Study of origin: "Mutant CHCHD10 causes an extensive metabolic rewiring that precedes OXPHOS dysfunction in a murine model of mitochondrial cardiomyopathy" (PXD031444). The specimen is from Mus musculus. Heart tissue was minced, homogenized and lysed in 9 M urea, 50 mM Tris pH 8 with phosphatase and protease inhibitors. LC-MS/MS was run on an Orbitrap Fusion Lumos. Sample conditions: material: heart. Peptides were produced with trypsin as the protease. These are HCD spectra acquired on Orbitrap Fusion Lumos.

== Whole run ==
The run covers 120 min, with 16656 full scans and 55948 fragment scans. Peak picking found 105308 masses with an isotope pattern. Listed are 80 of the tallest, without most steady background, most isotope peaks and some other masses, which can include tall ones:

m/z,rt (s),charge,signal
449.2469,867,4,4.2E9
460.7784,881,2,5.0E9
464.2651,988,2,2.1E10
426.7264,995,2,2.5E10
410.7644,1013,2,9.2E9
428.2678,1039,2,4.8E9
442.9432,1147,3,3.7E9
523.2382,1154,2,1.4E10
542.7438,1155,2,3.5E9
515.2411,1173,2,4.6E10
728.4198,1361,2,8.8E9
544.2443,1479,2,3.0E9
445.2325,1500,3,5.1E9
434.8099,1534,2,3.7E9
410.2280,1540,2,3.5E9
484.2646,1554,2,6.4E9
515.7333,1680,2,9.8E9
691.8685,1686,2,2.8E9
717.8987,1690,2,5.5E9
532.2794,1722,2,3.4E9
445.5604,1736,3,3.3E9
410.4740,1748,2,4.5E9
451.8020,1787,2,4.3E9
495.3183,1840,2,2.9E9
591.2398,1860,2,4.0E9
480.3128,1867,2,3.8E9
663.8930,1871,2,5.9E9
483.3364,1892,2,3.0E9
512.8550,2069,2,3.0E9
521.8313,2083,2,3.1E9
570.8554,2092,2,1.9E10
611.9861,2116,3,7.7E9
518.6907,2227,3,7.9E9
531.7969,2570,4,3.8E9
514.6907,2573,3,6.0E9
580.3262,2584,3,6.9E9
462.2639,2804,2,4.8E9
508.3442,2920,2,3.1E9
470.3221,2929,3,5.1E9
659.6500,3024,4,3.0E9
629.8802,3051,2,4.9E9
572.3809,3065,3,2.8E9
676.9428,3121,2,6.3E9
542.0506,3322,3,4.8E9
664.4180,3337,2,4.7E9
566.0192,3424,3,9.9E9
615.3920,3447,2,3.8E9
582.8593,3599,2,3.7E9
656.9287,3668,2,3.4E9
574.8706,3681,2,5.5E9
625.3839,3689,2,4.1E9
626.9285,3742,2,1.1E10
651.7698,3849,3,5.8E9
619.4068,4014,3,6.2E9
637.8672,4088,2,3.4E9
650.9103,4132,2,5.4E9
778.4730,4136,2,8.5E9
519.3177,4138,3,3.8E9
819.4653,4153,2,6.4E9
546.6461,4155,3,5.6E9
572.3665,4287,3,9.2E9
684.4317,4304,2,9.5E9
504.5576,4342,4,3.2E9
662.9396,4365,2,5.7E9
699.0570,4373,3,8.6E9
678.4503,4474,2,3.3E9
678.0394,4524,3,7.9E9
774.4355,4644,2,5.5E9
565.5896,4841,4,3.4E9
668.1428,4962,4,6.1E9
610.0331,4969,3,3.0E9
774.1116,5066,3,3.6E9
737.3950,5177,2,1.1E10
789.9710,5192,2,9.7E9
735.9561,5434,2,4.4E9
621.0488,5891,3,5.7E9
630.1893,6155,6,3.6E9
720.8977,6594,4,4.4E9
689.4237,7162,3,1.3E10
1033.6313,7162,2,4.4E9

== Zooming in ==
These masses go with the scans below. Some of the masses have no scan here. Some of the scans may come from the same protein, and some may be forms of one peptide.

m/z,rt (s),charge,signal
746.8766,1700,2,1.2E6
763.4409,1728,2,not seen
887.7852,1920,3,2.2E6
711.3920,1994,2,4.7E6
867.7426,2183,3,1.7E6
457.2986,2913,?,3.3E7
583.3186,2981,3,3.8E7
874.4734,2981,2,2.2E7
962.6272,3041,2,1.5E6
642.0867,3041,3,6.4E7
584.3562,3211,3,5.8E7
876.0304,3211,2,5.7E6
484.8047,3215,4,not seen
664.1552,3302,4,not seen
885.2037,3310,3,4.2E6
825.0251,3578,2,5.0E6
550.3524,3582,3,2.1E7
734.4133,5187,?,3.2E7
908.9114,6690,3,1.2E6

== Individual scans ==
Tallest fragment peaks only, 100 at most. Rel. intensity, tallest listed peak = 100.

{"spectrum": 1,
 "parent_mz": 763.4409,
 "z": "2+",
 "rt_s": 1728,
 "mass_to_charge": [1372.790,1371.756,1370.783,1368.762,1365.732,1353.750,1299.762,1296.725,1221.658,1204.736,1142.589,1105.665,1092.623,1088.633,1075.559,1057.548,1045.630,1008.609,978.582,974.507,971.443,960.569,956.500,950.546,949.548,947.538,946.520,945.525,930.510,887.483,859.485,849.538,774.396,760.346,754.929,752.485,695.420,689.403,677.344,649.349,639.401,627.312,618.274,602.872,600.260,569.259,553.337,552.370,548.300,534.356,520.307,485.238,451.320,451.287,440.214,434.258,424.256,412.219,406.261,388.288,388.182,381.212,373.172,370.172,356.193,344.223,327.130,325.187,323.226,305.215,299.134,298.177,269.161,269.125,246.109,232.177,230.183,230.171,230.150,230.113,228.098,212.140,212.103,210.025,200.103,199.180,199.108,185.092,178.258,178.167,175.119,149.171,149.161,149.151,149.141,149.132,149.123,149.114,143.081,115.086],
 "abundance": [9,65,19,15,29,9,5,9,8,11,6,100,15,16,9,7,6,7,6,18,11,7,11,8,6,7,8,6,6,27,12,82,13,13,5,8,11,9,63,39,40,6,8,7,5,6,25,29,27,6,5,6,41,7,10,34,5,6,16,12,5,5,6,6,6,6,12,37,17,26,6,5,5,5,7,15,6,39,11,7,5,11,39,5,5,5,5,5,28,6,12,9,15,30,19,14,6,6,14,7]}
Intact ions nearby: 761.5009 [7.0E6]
Putative peptide: [+304.2071]-ENEPLSTK[+304.2071], probability 0.99
Peak assignments: 451.320 = y1 | 552.370 = y2 | 639.401 = y3 | 752.485 = y4 | 849.538 = y5 | 978.582 = y6 | 1092.623 = y7 | 434.258 = b1 | 548.300 = b2 | 677.344 = b3 | 774.396 = b4 | 887.483 = b5 | 974.507 = b6 | 1075.559 = b7 | 534.356 = y2-H2O | 960.569 = y6-H2O | 956.500 = b6-H2O | 1057.548 = b7-H2O | 406.261 = a1 | 520.307 = a2 | 649.349 = a3 | 859.485 = a5 | 946.520 = a6 | 754.929 = parent-NH3²⁺ | 298.177 = int. PLS | 305.215 = cleaved tag

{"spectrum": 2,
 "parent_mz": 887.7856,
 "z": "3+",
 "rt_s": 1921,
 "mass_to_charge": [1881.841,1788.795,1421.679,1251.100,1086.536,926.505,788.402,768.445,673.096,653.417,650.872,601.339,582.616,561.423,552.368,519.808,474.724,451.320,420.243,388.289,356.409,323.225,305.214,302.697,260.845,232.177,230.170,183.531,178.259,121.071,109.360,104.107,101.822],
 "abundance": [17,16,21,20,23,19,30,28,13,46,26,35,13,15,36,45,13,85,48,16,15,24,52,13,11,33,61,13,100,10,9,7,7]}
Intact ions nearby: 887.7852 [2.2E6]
Putative peptide: [+304.2071]-DK[+304.2071]GEYVC[+57.0215]DC[+57.0215]GTDTTK[+304.2071], probability 0.99
Peak assignments: 451.320 = y1 | 552.368 = y2 | 653.417 = y3 | 768.445 = y4 | 926.505 = y6 | 1086.536 = y7 | 420.243 = b1 | 519.808 = b4²⁺ | 601.339 = b5²⁺ | 650.872 = b6²⁺ | 788.402 = b8²⁺ | 305.214 = cleaved tag

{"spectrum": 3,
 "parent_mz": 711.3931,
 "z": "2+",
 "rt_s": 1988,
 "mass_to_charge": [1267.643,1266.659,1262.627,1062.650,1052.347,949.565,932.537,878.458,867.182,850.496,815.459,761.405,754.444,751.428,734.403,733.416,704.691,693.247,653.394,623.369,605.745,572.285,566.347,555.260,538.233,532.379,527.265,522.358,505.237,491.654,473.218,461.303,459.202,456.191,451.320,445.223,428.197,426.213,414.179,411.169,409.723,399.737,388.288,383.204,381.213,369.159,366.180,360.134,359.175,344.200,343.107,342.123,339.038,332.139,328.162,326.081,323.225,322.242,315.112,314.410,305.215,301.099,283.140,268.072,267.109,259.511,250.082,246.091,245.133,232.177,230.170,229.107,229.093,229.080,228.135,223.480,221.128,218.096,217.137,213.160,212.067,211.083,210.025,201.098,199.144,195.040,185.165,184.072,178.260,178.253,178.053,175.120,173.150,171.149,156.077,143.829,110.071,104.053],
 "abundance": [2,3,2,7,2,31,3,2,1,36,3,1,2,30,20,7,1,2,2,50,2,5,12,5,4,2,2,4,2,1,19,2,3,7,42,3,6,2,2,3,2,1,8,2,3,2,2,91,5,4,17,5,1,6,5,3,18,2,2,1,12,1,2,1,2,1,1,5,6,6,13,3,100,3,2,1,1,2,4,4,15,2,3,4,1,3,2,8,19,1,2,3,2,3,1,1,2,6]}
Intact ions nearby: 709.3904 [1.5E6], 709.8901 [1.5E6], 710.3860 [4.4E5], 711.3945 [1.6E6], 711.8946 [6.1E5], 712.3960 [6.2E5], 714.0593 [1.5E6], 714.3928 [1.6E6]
Putative peptide: NNMIVVQGDK[+304.2071], probability 0.99
Peak assignments: 451.320 = y1 | 566.347 = y2 | 623.369 = y3 | 751.428 = y4 | 850.496 = y5 | 949.565 = y6 | 1062.650 = y7 | 229.093 = b2 | 360.134 = b3 | 473.218 = b4 | 572.285 = b5 | 733.416 = y4-H2O | 734.403 = y4-NH3 | 932.537 = y6-NH3 | 211.083 = b2-H2O | 212.067 = b2-NH3 | 342.123 = b3-H2O | 343.107 = b3-NH3 | 456.191 = b4-NH3 | 555.260 = b5-NH3 | 201.098 = a2 | 332.139 = a3 | 445.223 = a4 | 171.149 = int. VV-CO | 185.165 = int. IV-CO | 199.144 = int. VV | 213.160 = int. IV | 217.137 = int. MI-CO | 218.096 = int. NM-CO | 228.135 = int. VQ | 245.133 = int. MI | 246.091 = int. NM | 344.200 = int. MIV | 359.175 = int. NMI | 104.053 = imm M | 305.215 = cleaved tag

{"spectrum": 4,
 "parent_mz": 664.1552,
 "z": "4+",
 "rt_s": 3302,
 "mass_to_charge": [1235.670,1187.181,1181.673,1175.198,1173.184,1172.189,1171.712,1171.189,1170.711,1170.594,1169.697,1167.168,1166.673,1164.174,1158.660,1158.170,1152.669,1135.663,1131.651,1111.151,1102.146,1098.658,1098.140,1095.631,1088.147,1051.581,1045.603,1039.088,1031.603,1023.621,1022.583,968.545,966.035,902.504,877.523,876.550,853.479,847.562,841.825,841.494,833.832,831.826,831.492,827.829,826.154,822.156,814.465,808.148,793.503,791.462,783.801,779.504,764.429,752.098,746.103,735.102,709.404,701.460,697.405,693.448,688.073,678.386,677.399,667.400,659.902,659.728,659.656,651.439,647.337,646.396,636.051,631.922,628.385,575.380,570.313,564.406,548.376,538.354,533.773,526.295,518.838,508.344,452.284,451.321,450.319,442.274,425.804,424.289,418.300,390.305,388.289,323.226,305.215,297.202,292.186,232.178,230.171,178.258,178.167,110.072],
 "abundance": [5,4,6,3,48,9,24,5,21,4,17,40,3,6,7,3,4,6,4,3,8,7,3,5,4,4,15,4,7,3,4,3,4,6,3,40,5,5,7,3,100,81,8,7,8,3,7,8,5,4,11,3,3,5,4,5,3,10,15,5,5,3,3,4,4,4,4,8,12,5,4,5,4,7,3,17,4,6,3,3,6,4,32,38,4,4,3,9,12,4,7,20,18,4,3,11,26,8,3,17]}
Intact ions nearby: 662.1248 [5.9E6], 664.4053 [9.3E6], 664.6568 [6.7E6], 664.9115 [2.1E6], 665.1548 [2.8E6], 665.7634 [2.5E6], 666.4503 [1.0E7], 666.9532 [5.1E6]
Putative peptide: [+304.2071]-LK[+304.2071]GELLRPSPTC[+57.0215]EIK[+304.2071], probability 0.99
Peak assignments: 451.321 = y1 | 564.406 = y2 | 693.448 = y3 | 853.479 = y4 | 1051.581 = y6 | 526.295 = y6²⁺ | 1235.670 = y8 | 902.504 = y13²⁺ | 746.103 = y14³⁺ | 418.300 = b1 | 425.804 = b2²⁺ | 518.838 = b4²⁺ | 575.380 = b5²⁺ | 631.922 = b6²⁺ | 1045.603 = b13²⁺ | 697.405 = b13³⁺ | 1102.146 = b14²⁺ | 735.102 = b14³⁺ | 701.460 = b7-NH3²⁺ | 793.503 = b9-NH3²⁺ | 390.305 = a1 | 659.656 = parent-H2O⁴⁺ | 659.902 = parent-NH3⁴⁺ | 305.215 = cleaved tag

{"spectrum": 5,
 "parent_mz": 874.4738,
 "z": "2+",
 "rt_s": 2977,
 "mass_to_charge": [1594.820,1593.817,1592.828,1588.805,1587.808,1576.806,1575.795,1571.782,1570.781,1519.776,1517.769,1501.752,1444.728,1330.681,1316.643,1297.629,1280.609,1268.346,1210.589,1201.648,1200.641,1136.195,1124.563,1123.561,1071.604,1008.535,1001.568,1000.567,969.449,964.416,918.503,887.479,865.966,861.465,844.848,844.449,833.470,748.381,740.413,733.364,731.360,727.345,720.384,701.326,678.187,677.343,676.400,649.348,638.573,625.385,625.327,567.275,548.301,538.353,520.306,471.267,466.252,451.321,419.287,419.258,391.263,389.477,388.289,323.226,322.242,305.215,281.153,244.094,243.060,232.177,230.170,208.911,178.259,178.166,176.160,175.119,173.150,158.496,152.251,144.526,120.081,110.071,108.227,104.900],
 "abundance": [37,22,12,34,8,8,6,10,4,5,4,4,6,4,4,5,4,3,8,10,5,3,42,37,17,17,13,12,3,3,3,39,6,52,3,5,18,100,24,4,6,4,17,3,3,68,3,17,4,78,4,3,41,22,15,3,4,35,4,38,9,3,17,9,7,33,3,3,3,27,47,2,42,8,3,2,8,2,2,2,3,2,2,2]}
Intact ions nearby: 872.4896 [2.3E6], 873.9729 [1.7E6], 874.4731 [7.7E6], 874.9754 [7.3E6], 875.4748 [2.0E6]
Putative peptide: [+304.2071]-NEEAIFDSSK[+304.2071], probability 0.99
Peak assignments: 451.321 = y1 | 538.353 = y2 | 625.385 = y3 | 740.413 = y4 | 887.479 = y5 | 1000.567 = y6 | 1071.604 = y7 | 1200.641 = y8 | 419.258 = b1 | 548.301 = b2 | 677.343 = b3 | 748.381 = b4 | 861.465 = b5 | 1008.535 = b6 | 1123.561 = b7 | 1210.589 = b8 | 1297.629 = b9 | 731.360 = b4-NH3 | 1280.609 = b9-NH3 | 391.263 = a1 | 520.306 = a2 | 649.348 = a3 | 720.384 = a4 | 833.470 = a5 | 865.966 = parent-NH3²⁺ | 120.081 = imm F | 305.215 = cleaved tag | 1001.568 = y6+i | 1124.563 = b7+i

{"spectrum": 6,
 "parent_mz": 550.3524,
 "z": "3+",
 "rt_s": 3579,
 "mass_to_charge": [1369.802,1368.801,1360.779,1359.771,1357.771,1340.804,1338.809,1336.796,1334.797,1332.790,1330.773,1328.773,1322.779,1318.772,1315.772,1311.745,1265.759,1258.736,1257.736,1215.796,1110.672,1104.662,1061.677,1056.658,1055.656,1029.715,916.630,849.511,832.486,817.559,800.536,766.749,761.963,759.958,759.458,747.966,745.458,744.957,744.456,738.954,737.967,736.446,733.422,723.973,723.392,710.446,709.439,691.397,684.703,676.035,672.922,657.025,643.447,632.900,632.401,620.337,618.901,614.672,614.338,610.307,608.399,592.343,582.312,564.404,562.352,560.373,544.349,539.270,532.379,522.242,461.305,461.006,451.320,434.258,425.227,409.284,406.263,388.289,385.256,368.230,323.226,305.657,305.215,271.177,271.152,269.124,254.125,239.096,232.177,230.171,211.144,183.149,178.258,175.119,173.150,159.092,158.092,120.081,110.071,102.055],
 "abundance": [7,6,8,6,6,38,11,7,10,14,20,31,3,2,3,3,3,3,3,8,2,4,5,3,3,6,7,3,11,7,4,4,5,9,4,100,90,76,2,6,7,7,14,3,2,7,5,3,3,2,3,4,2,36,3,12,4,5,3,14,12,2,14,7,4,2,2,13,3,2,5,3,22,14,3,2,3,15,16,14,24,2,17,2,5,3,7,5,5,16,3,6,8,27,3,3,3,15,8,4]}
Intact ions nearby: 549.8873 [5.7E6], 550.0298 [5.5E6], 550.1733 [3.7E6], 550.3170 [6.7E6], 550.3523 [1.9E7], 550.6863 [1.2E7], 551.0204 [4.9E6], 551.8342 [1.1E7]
Putative peptide: [+304.2071]-EWLVK[+304.2071]PIR, probability 0.99
Peak assignments: 175.119 = y1 | 385.256 = y3 | 817.559 = y4 | 409.284 = y4²⁺ | 916.630 = y5 | 1029.715 = y6 | 1215.796 = y7 | 608.399 = y7²⁺ | 434.258 = b1 | 620.337 = b2 | 733.422 = b3 | 832.486 = b4 | 632.900 = b5²⁺ | 737.967 = b7²⁺ | 158.092 = y1-NH3 | 271.177 = y2-NH3 | 368.230 = y3-NH3 | 800.536 = y4-NH3 | 406.263 = a1 | 592.343 = a2 | 544.349 = parent-H2O³⁺ | 643.447 = int. K[+304.2071]PI | 102.055 = imm E | 159.092 = imm W | 305.215 = cleaved tag

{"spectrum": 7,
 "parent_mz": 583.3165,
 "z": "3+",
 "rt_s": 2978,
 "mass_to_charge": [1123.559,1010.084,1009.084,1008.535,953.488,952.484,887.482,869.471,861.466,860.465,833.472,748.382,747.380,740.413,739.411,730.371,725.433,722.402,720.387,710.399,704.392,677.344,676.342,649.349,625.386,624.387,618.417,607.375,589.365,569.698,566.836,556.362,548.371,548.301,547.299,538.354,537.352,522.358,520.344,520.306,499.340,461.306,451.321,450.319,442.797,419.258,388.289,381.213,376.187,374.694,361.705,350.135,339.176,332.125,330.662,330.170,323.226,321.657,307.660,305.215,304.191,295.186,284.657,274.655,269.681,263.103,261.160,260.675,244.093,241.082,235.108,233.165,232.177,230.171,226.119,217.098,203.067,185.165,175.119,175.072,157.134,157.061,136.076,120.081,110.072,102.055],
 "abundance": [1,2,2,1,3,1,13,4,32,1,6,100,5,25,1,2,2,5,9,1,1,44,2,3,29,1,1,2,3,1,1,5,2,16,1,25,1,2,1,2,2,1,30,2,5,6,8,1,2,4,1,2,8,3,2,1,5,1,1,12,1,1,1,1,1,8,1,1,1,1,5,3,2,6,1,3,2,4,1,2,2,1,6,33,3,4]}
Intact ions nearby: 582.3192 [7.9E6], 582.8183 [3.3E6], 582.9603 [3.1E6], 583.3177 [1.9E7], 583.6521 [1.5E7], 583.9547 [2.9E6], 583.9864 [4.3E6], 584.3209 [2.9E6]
The same neutral mass as scan 5, in a different charge state and at about the same time. Shared peaks include scan 5's b5, b6, b7, y1, y2, y3, y4 and y5.
Putative peptide: [+304.2071]-NEEAIFDSSK[+304.2071], probability 0.99
Peak assignments: 451.321 = y1 | 538.354 = y2 | 269.681 = y2²⁺ | 625.386 = y3 | 740.413 = y4 | 887.482 = y5 | 419.258 = b1 | 548.301 = b2 | 677.344 = b3 | 748.382 = b4 | 861.466 = b5 | 1008.535 = b6 | 1123.559 = b7 | 520.344 = y2-H2O | 260.675 = y2-H2O²⁺ | 607.375 = y3-H2O | 304.191 = y3-H2O²⁺ | 722.402 = y4-H2O | 361.705 = y4-H2O²⁺ | 869.471 = y5-H2O | 730.371 = b4-H2O | 520.306 = a2 | 649.349 = a3 | 720.387 = a4 | 833.472 = a5 | 157.061 = int. SS-H2O | 175.072 = int. SS | 203.067 = int. DS | 233.165 = int. IF-CO | 235.108 = int. FD-CO | 261.160 = int. IF | 263.103 = int. FD | 332.125 = int. FDS-H2O | 350.135 = int. FDS | 376.187 = int. IFD | 102.055 = imm E | 120.081 = imm F | 305.215 = cleaved tag

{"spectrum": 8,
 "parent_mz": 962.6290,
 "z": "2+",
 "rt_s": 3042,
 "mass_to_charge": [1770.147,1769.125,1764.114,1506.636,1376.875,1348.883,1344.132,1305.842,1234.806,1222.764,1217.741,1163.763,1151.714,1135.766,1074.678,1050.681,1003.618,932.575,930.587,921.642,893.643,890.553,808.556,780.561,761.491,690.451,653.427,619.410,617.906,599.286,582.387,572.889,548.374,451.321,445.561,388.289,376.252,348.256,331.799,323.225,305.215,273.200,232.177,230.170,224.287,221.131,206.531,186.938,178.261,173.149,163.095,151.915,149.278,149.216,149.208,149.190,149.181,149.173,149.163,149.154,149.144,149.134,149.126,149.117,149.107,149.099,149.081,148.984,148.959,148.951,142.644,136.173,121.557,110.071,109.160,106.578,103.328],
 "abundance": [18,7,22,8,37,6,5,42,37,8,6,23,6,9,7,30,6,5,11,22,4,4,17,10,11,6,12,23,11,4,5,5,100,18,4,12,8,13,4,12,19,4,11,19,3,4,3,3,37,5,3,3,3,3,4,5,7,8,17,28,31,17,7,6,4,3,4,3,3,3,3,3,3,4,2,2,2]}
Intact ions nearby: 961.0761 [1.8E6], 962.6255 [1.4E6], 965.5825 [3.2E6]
Putative peptide: [+304.2071]-AK[+304.2071]LELAAAPK[+304.2071], probability 0.99
Peak assignments: 451.321 = y1 | 548.374 = y2 | 619.410 = y3 | 690.451 = y4 | 761.491 = y5 | 1003.618 = y7 | 376.252 = b1 | 808.556 = b2 | 921.642 = b3 | 1050.681 = b4 | 1163.763 = b5 | 582.387 = b5²⁺ | 1234.806 = b6 | 617.906 = b6²⁺ | 1305.842 = b7 | 653.427 = b7²⁺ | 1376.875 = b8 | 348.256 = a1 | 780.561 = a2 | 893.643 = a3 | 1135.766 = a5 | 1348.883 = a8 | 305.215 = cleaved tag

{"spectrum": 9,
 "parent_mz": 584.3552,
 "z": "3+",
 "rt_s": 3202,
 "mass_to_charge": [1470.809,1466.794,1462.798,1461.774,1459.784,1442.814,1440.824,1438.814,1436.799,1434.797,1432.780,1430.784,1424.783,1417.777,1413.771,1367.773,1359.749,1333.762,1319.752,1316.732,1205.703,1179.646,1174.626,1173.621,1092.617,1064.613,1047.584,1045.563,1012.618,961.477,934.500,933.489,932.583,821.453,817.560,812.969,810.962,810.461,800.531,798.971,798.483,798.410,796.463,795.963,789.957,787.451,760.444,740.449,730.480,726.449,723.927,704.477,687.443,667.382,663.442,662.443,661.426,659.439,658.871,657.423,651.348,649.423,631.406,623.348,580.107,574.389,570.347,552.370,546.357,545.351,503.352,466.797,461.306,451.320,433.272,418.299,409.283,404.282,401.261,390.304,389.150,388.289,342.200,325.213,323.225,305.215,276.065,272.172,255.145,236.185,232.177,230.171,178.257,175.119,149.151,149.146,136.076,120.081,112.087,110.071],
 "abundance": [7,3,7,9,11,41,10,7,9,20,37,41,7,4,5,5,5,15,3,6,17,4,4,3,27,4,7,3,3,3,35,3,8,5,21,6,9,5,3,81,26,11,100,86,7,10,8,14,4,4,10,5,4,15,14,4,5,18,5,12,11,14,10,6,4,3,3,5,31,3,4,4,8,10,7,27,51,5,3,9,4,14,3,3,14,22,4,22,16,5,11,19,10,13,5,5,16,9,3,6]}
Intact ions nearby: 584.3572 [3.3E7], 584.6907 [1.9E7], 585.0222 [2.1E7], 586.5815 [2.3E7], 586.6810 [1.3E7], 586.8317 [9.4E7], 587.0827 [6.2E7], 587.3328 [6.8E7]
Putative peptide: [+304.2071]-LQIC[+57.0215]DIK[+304.2071]PR, probability 0.99
Peak assignments: 175.119 = y1 | 272.172 = y2 | 704.477 = y3 | 817.560 = y4 | 409.283 = y4²⁺ | 932.583 = y5 | 466.797 = y5²⁺ | 1092.617 = y6 | 1205.703 = y7 | 1333.762 = y8 | 667.382 = y8²⁺ | 418.299 = b1 | 546.357 = b2 | 659.439 = b3 | 934.500 = b5 | 1047.584 = b6 | 740.449 = b7²⁺ | 255.145 = y2-NH3 | 687.443 = y3-NH3 | 800.531 = y4-NH3 | 1316.732 = y8-NH3 | 658.871 = y8-NH3²⁺ | 390.304 = a1 | 389.150 = int. IC[+57.0215]D | 661.426 = int. DIK[+304.2071] | 821.453 = int. C[+57.0215]DIK[+304.2071] | 112.087 = imm R-NH3 | 305.215 = cleaved tag

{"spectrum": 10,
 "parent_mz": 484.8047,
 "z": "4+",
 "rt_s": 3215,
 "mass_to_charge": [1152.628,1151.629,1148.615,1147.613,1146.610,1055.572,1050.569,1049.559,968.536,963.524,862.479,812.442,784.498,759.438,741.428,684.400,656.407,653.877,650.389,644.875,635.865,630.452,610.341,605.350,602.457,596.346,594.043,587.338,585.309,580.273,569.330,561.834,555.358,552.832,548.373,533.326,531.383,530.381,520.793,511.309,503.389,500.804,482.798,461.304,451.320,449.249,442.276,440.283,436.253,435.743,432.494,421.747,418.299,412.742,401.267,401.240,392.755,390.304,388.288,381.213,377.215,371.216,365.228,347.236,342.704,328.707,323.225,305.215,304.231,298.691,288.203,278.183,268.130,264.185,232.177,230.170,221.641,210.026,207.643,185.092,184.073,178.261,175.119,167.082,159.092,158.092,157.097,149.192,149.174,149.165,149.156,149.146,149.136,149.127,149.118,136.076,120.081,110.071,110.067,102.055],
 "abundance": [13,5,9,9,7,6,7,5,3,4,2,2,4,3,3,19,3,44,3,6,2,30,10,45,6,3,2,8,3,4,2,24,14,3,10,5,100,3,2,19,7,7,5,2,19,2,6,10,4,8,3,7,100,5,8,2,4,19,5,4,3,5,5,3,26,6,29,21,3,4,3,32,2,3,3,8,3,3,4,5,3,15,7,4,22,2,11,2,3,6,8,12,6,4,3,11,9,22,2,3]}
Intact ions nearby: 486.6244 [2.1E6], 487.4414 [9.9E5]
Putative peptide: [+304.2071]-ILVPSTGYPRPK[+304.2071], probability 0.99
Peak assignments: 451.320 = y1 | 548.373 = y2 | 401.267 = y4²⁺ | 482.798 = y5²⁺ | 511.309 = y6²⁺ | 561.834 = y7²⁺ | 605.350 = y8²⁺ | 653.877 = y9²⁺ | 436.253 = y9³⁺ | 418.299 = b1 | 531.383 = b2 | 630.452 = b3 | 784.498 = y4-NH3 | 392.755 = y4-NH3²⁺ | 552.832 = y7-H2O²⁺ | 596.346 = y8-H2O²⁺ | 644.875 = y9-H2O²⁺ | 390.304 = a1 | 503.389 = a2 | 602.457 = a3 | 157.097 = int. PS-CO | 167.082 = int. PS-H2O | 185.092 = int. PS | 136.076 = imm Y | 305.215 = cleaved tag

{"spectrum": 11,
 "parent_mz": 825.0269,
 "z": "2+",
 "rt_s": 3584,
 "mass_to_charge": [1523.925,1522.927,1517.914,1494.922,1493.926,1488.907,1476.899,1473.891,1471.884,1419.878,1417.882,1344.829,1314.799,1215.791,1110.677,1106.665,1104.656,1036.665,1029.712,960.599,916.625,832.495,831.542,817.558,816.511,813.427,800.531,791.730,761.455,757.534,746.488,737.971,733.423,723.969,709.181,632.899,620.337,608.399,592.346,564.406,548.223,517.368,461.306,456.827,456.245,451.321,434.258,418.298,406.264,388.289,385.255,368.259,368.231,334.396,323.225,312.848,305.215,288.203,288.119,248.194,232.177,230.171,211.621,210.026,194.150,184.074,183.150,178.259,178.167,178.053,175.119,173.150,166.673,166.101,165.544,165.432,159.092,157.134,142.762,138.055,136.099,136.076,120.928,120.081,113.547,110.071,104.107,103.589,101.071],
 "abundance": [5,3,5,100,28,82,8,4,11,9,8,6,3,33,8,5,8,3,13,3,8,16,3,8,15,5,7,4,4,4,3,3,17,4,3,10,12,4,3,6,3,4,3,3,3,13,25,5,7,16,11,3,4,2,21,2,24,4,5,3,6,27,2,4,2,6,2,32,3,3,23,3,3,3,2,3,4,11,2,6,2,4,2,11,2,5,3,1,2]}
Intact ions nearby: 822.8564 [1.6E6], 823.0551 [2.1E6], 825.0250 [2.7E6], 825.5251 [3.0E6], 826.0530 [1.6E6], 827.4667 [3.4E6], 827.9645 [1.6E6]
Same neutral mass as scan 6, at another charge and at about the same time. Recurring here: scan 6's b7²⁺, y1, y3, y4, y5, y6, y7 and y7²⁺.
Putative peptide: [+304.2071]-EWLVK[+304.2071]PIR, probability 0.99
Peak assignments: 175.119 = y1 | 288.203 = y2 | 385.255 = y3 | 817.558 = y4 | 916.625 = y5 | 1029.712 = y6 | 1215.791 = y7 | 608.399 = y7²⁺ | 434.258 = b1 | 620.337 = b2 | 733.423 = b3 | 832.495 = b4 | 632.899 = b5²⁺ | 737.971 = b7²⁺ | 368.231 = y3-NH3 | 800.531 = y4-NH3 | 1344.829 = b6-NH3 | 406.264 = a1 | 592.346 = a2 | 816.511 = parent-NH3²⁺ | 831.542 = int. WLVK[+304.2071] | 159.092 = imm W | 305.215 = cleaved tag

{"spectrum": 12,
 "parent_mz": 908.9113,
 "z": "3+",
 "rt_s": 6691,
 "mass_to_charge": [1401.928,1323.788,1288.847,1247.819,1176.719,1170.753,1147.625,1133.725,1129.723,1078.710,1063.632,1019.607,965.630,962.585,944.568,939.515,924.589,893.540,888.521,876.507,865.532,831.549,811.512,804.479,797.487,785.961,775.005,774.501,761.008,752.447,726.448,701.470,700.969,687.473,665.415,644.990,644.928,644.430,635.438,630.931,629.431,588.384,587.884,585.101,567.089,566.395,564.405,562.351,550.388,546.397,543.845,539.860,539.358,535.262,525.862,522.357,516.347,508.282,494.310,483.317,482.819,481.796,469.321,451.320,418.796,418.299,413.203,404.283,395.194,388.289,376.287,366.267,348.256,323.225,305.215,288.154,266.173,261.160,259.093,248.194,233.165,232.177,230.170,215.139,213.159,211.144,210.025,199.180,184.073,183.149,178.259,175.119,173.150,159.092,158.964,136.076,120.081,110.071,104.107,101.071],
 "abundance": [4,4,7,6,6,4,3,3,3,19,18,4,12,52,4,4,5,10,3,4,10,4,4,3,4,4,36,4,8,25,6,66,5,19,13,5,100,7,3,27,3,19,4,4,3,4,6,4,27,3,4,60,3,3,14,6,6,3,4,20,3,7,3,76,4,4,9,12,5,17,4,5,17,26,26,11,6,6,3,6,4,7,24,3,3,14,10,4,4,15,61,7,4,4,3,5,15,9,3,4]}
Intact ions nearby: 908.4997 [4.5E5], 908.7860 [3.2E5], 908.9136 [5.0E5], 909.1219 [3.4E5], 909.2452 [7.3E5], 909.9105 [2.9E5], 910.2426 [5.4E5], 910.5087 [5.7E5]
Putative peptide: [+304.2071]-VK[+304.2071]ELPLIFITPLSDVK[+304.2071], probability 0.99
Peak assignments: 451.320 = y1 | 550.388 = y2 | 665.415 = y3 | 752.447 = y4 | 865.532 = y5 | 962.585 = y6 | 481.796 = y6²⁺ | 1063.632 = y7 | 1176.719 = y8 | 1323.788 = y9 | 404.283 = b1 | 418.796 = b2²⁺ | 965.630 = b3 | 483.317 = b3²⁺ | 1078.710 = b4 | 539.860 = b4²⁺ | 588.384 = b5²⁺ | 1288.847 = b6 | 644.928 = b6²⁺ | 1401.928 = b7 | 701.470 = b7²⁺ | 775.005 = b8²⁺ | 831.549 = b9²⁺ | 944.568 = y6-H2O | 376.287 = a1 | 183.149 = int. LP-CO | 211.144 = int. LP | 215.139 = int. IT | 233.165 = int. IF-CO | 261.160 = int. IF | 413.203 = int. PLSD | 562.351 = int. K[+304.2071]E | 120.081 = imm F | 305.215 = cleaved tag

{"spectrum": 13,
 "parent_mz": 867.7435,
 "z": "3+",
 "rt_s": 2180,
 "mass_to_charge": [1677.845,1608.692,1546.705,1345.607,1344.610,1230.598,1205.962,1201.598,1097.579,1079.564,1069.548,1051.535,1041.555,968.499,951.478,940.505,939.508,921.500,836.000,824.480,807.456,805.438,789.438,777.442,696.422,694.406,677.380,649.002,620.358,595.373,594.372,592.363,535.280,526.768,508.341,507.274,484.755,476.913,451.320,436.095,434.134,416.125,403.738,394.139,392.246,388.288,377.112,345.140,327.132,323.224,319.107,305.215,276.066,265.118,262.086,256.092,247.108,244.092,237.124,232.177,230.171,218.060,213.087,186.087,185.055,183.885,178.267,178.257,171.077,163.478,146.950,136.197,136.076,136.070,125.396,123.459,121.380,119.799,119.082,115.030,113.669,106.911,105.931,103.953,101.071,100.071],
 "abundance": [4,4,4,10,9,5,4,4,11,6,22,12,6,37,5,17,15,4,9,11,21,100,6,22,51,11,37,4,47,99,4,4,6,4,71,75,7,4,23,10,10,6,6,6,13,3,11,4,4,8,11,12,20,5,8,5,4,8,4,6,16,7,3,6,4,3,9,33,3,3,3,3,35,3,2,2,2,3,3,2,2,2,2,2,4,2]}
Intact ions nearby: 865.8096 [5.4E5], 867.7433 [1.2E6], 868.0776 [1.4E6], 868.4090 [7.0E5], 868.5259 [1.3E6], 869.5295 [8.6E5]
Putative peptide: [+304.2071]-SDIGQYTC[+57.0215]DC[+57.0215]GTDQTSGK[+304.2071], probability 0.99
Peak assignments: 451.320 = y1 | 508.341 = y2 | 595.373 = y3 | 696.422 = y4 | 824.480 = y5 | 939.508 = y6 | 1097.579 = y8 | 392.246 = b1 | 507.274 = b2 | 620.358 = b3 | 677.380 = b4 | 805.438 = b5 | 968.499 = b6 | 1069.548 = b7 | 1344.610 = b9 | 807.456 = y5-NH3 | 403.738 = y5-H2O²⁺ | 921.500 = y6-H2O | 1079.564 = y8-H2O | 951.478 = b6-NH3 | 1051.535 = b7-H2O | 592.363 = a3 | 777.442 = a5 | 940.505 = a6 | 1041.555 = a7 | 186.087 = int. GQ | 218.060 = int. C[+57.0215]G | 237.124 = int. YT-CO | 244.092 = int. DQ | 247.108 = int. YT-H2O | 262.086 = int. TC[+57.0215] | 265.118 = int. YT | 276.066 = int. C[+57.0215]D | 319.107 = int. C[+57.0215]GT | 327.132 = int. TDQ-H2O | 345.140 = int. TDQ | 377.112 = int. TC[+57.0215]D | 434.134 = int. DC[+57.0215]GT | 436.095 = int. C[+57.0215]DC[+57.0215] | 101.071 = imm Q | 136.076 = imm Y | 305.215 = cleaved tag | 1345.607 = b9+i

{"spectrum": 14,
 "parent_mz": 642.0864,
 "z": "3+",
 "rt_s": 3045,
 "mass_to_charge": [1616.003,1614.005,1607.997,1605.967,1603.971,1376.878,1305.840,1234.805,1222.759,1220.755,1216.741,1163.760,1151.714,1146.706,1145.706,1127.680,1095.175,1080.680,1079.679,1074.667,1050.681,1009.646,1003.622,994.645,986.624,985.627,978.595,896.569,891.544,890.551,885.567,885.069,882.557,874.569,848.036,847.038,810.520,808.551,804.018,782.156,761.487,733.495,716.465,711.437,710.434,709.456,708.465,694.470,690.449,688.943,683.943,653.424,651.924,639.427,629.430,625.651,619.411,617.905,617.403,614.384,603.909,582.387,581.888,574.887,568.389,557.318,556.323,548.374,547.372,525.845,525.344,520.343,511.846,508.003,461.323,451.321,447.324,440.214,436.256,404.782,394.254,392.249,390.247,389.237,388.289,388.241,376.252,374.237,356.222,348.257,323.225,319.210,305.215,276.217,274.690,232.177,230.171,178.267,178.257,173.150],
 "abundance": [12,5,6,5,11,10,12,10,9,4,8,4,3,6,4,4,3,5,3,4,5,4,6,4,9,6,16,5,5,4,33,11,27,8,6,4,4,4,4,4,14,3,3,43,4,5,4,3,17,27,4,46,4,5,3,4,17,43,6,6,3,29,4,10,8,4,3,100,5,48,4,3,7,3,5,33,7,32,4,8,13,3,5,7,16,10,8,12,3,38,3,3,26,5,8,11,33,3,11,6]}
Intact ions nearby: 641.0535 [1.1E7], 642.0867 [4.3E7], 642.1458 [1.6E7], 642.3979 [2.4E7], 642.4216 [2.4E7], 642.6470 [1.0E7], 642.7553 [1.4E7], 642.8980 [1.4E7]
The same neutral mass as scan 8, in a different charge state and at about the same time. Recurring here: scan 8's b7, b7²⁺, b8, y1, y2, y3, y4 and y5.
Putative peptide: [+304.2071]-AK[+304.2071]LELAAAPK[+304.2071], probability 0.99
Peak assignments: 451.321 = y1 | 548.374 = y2 | 274.690 = y2²⁺ | 619.411 = y3 | 690.449 = y4 | 761.487 = y5 | 874.569 = y6 | 376.252 = b1 | 808.551 = b2 | 404.782 = b2²⁺ | 461.323 = b3²⁺ | 1050.681 = b4 | 525.845 = b4²⁺ | 1163.760 = b5 | 582.387 = b5²⁺ | 1234.805 = b6 | 617.905 = b6²⁺ | 1305.840 = b7 | 653.424 = b7²⁺ | 1376.878 = b8 | 688.943 = b8²⁺ | 348.257 = a1 | 305.215 = cleaved tag

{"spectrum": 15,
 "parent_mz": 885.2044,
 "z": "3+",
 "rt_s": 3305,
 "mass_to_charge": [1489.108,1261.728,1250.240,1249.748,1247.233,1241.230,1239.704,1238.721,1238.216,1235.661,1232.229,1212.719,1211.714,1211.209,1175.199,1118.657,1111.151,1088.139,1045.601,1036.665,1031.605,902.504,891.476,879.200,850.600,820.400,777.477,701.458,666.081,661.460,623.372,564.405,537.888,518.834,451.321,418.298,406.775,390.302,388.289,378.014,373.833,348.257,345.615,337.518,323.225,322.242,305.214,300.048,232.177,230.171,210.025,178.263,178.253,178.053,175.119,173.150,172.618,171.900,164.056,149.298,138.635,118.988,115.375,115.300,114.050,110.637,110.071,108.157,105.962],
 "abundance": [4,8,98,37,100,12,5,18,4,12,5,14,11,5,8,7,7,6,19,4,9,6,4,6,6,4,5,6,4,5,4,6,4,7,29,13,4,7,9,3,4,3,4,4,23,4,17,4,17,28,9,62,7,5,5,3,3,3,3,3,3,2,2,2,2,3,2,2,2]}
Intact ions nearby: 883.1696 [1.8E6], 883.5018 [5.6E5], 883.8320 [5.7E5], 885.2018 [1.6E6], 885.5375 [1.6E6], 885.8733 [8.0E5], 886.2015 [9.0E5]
The same neutral mass as scan 4, at another charge and at about the same time. Shared peaks include scan 4's b1, b4²⁺, b13²⁺, y1, y2, y8 and y13²⁺.
Putative peptide: [+304.2071]-LK[+304.2071]GELLRPSPTC[+57.0215]EIK[+304.2071], probability 0.90
Peak assignments: 451.321 = y1 | 564.405 = y2 | 1235.661 = y8 | 902.504 = y13²⁺ | 1118.657 = y14²⁺ | 418.298 = b1 | 850.600 = b2 | 1036.665 = b4 | 518.834 = b4²⁺ | 1045.601 = b13²⁺ | 701.458 = b7-NH3²⁺ | 390.302 = a1 | 879.200 = parent-H2O³⁺ | 305.214 = cleaved tag

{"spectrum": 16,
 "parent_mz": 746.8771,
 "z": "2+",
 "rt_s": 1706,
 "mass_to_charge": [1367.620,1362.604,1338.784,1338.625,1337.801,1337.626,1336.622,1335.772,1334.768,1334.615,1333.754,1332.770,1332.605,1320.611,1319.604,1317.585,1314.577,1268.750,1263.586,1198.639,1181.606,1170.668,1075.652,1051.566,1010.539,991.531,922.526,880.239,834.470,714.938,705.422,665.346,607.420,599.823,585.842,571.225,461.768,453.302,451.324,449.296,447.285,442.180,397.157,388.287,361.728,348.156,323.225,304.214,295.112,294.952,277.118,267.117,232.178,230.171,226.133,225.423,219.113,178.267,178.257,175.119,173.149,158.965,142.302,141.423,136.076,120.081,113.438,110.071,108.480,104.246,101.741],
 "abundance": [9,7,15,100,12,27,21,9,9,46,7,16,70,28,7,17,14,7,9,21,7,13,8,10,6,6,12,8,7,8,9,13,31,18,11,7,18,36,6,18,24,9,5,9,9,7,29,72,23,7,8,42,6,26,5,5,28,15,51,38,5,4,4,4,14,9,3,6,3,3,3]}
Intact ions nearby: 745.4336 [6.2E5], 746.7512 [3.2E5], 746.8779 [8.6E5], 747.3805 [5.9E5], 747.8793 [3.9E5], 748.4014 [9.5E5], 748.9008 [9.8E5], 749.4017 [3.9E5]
Putative peptide: YMFEAEDK[+304.2071]R, probability 0.99
Peak assignments: 175.119 = y1 | 607.420 = y2 | 922.526 = y5 | 461.768 = y5²⁺ | 1051.566 = y6 | 1198.639 = y7 | 599.823 = y7²⁺ | 665.346 = y8²⁺ | 295.112 = b2 | 442.180 = b3 | 571.225 = b4 | 705.422 = y3-NH3 | 834.470 = y4-NH3 | 1181.606 = y7-NH3 | 267.117 = a2 | 348.156 = int. FEA | 120.081 = imm F | 136.076 = imm Y

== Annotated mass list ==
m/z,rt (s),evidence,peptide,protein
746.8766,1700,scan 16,YMFEAEDK[+304.2071]R,Ttn
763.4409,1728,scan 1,[+304.2071]-ENEPLSTK[+304.2071],Ttn
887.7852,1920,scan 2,[+304.2071]-DK[+304.2071]GEYVC[+57.0215]DC[+57.0215]GTDTTK[+304.2071],Ttn
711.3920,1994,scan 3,NNMIVVQGDK[+304.2071],Ttn
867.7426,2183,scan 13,[+304.2071]-SDIGQYTC[+57.0215]DC[+57.0215]GTDQTSGK[+304.2071],Ttn
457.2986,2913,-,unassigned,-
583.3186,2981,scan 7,[+304.2071]-NEEAIFDSSK[+304.2071],Ttn
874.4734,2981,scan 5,[+304.2071]-NEEAIFDSSK[+304.2071],Ttn
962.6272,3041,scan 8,[+304.2071]-AK[+304.2071]LELAAAPK[+304.2071],Ttn
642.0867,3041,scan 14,[+304.2071]-AK[+304.2071]LELAAAPK[+304.2071],Ttn
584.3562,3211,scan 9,[+304.2071]-LQIC[+57.0215]DIK[+304.2071]PR,Ttn
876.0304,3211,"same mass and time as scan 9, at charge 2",[+304.2071]-LQIC[+57.0215]DIK[+304.2071]PR,Ttn
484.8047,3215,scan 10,[+304.2071]-ILVPSTGYPRPK[+304.2071],Ttn
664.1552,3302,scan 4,[+304.2071]-LK[+304.2071]GELLRPSPTC[+57.0215]EIK[+304.2071],Ttn
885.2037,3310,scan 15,[+304.2071]-LK[+304.2071]GELLRPSPTC[+57.0215]EIK[+304.2071],Ttn
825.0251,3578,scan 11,[+304.2071]-EWLVK[+304.2071]PIR,Ttn
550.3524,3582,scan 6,[+304.2071]-EWLVK[+304.2071]PIR,Ttn
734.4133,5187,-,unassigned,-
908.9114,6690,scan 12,[+304.2071]-VK[+304.2071]ELPLIFITPLSDVK[+304.2071],Ttn

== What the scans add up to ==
- Scans 1, 2, 3, 4, 5, 6, 7, 8, 9, 10, 11, 12, 13, 14, 15 and 16: 12 peptides of Titin (Ttn, A2ASS6). These scans cover residues 13095-13102, 13220-13234, 13516-13530, 13624-13639, 13698-13706, 13871-13888, 14464-14473, 14736-14745, 14757-14765, 14781-14790, 14825-14832 and 15203-15214 of its 35213 residues.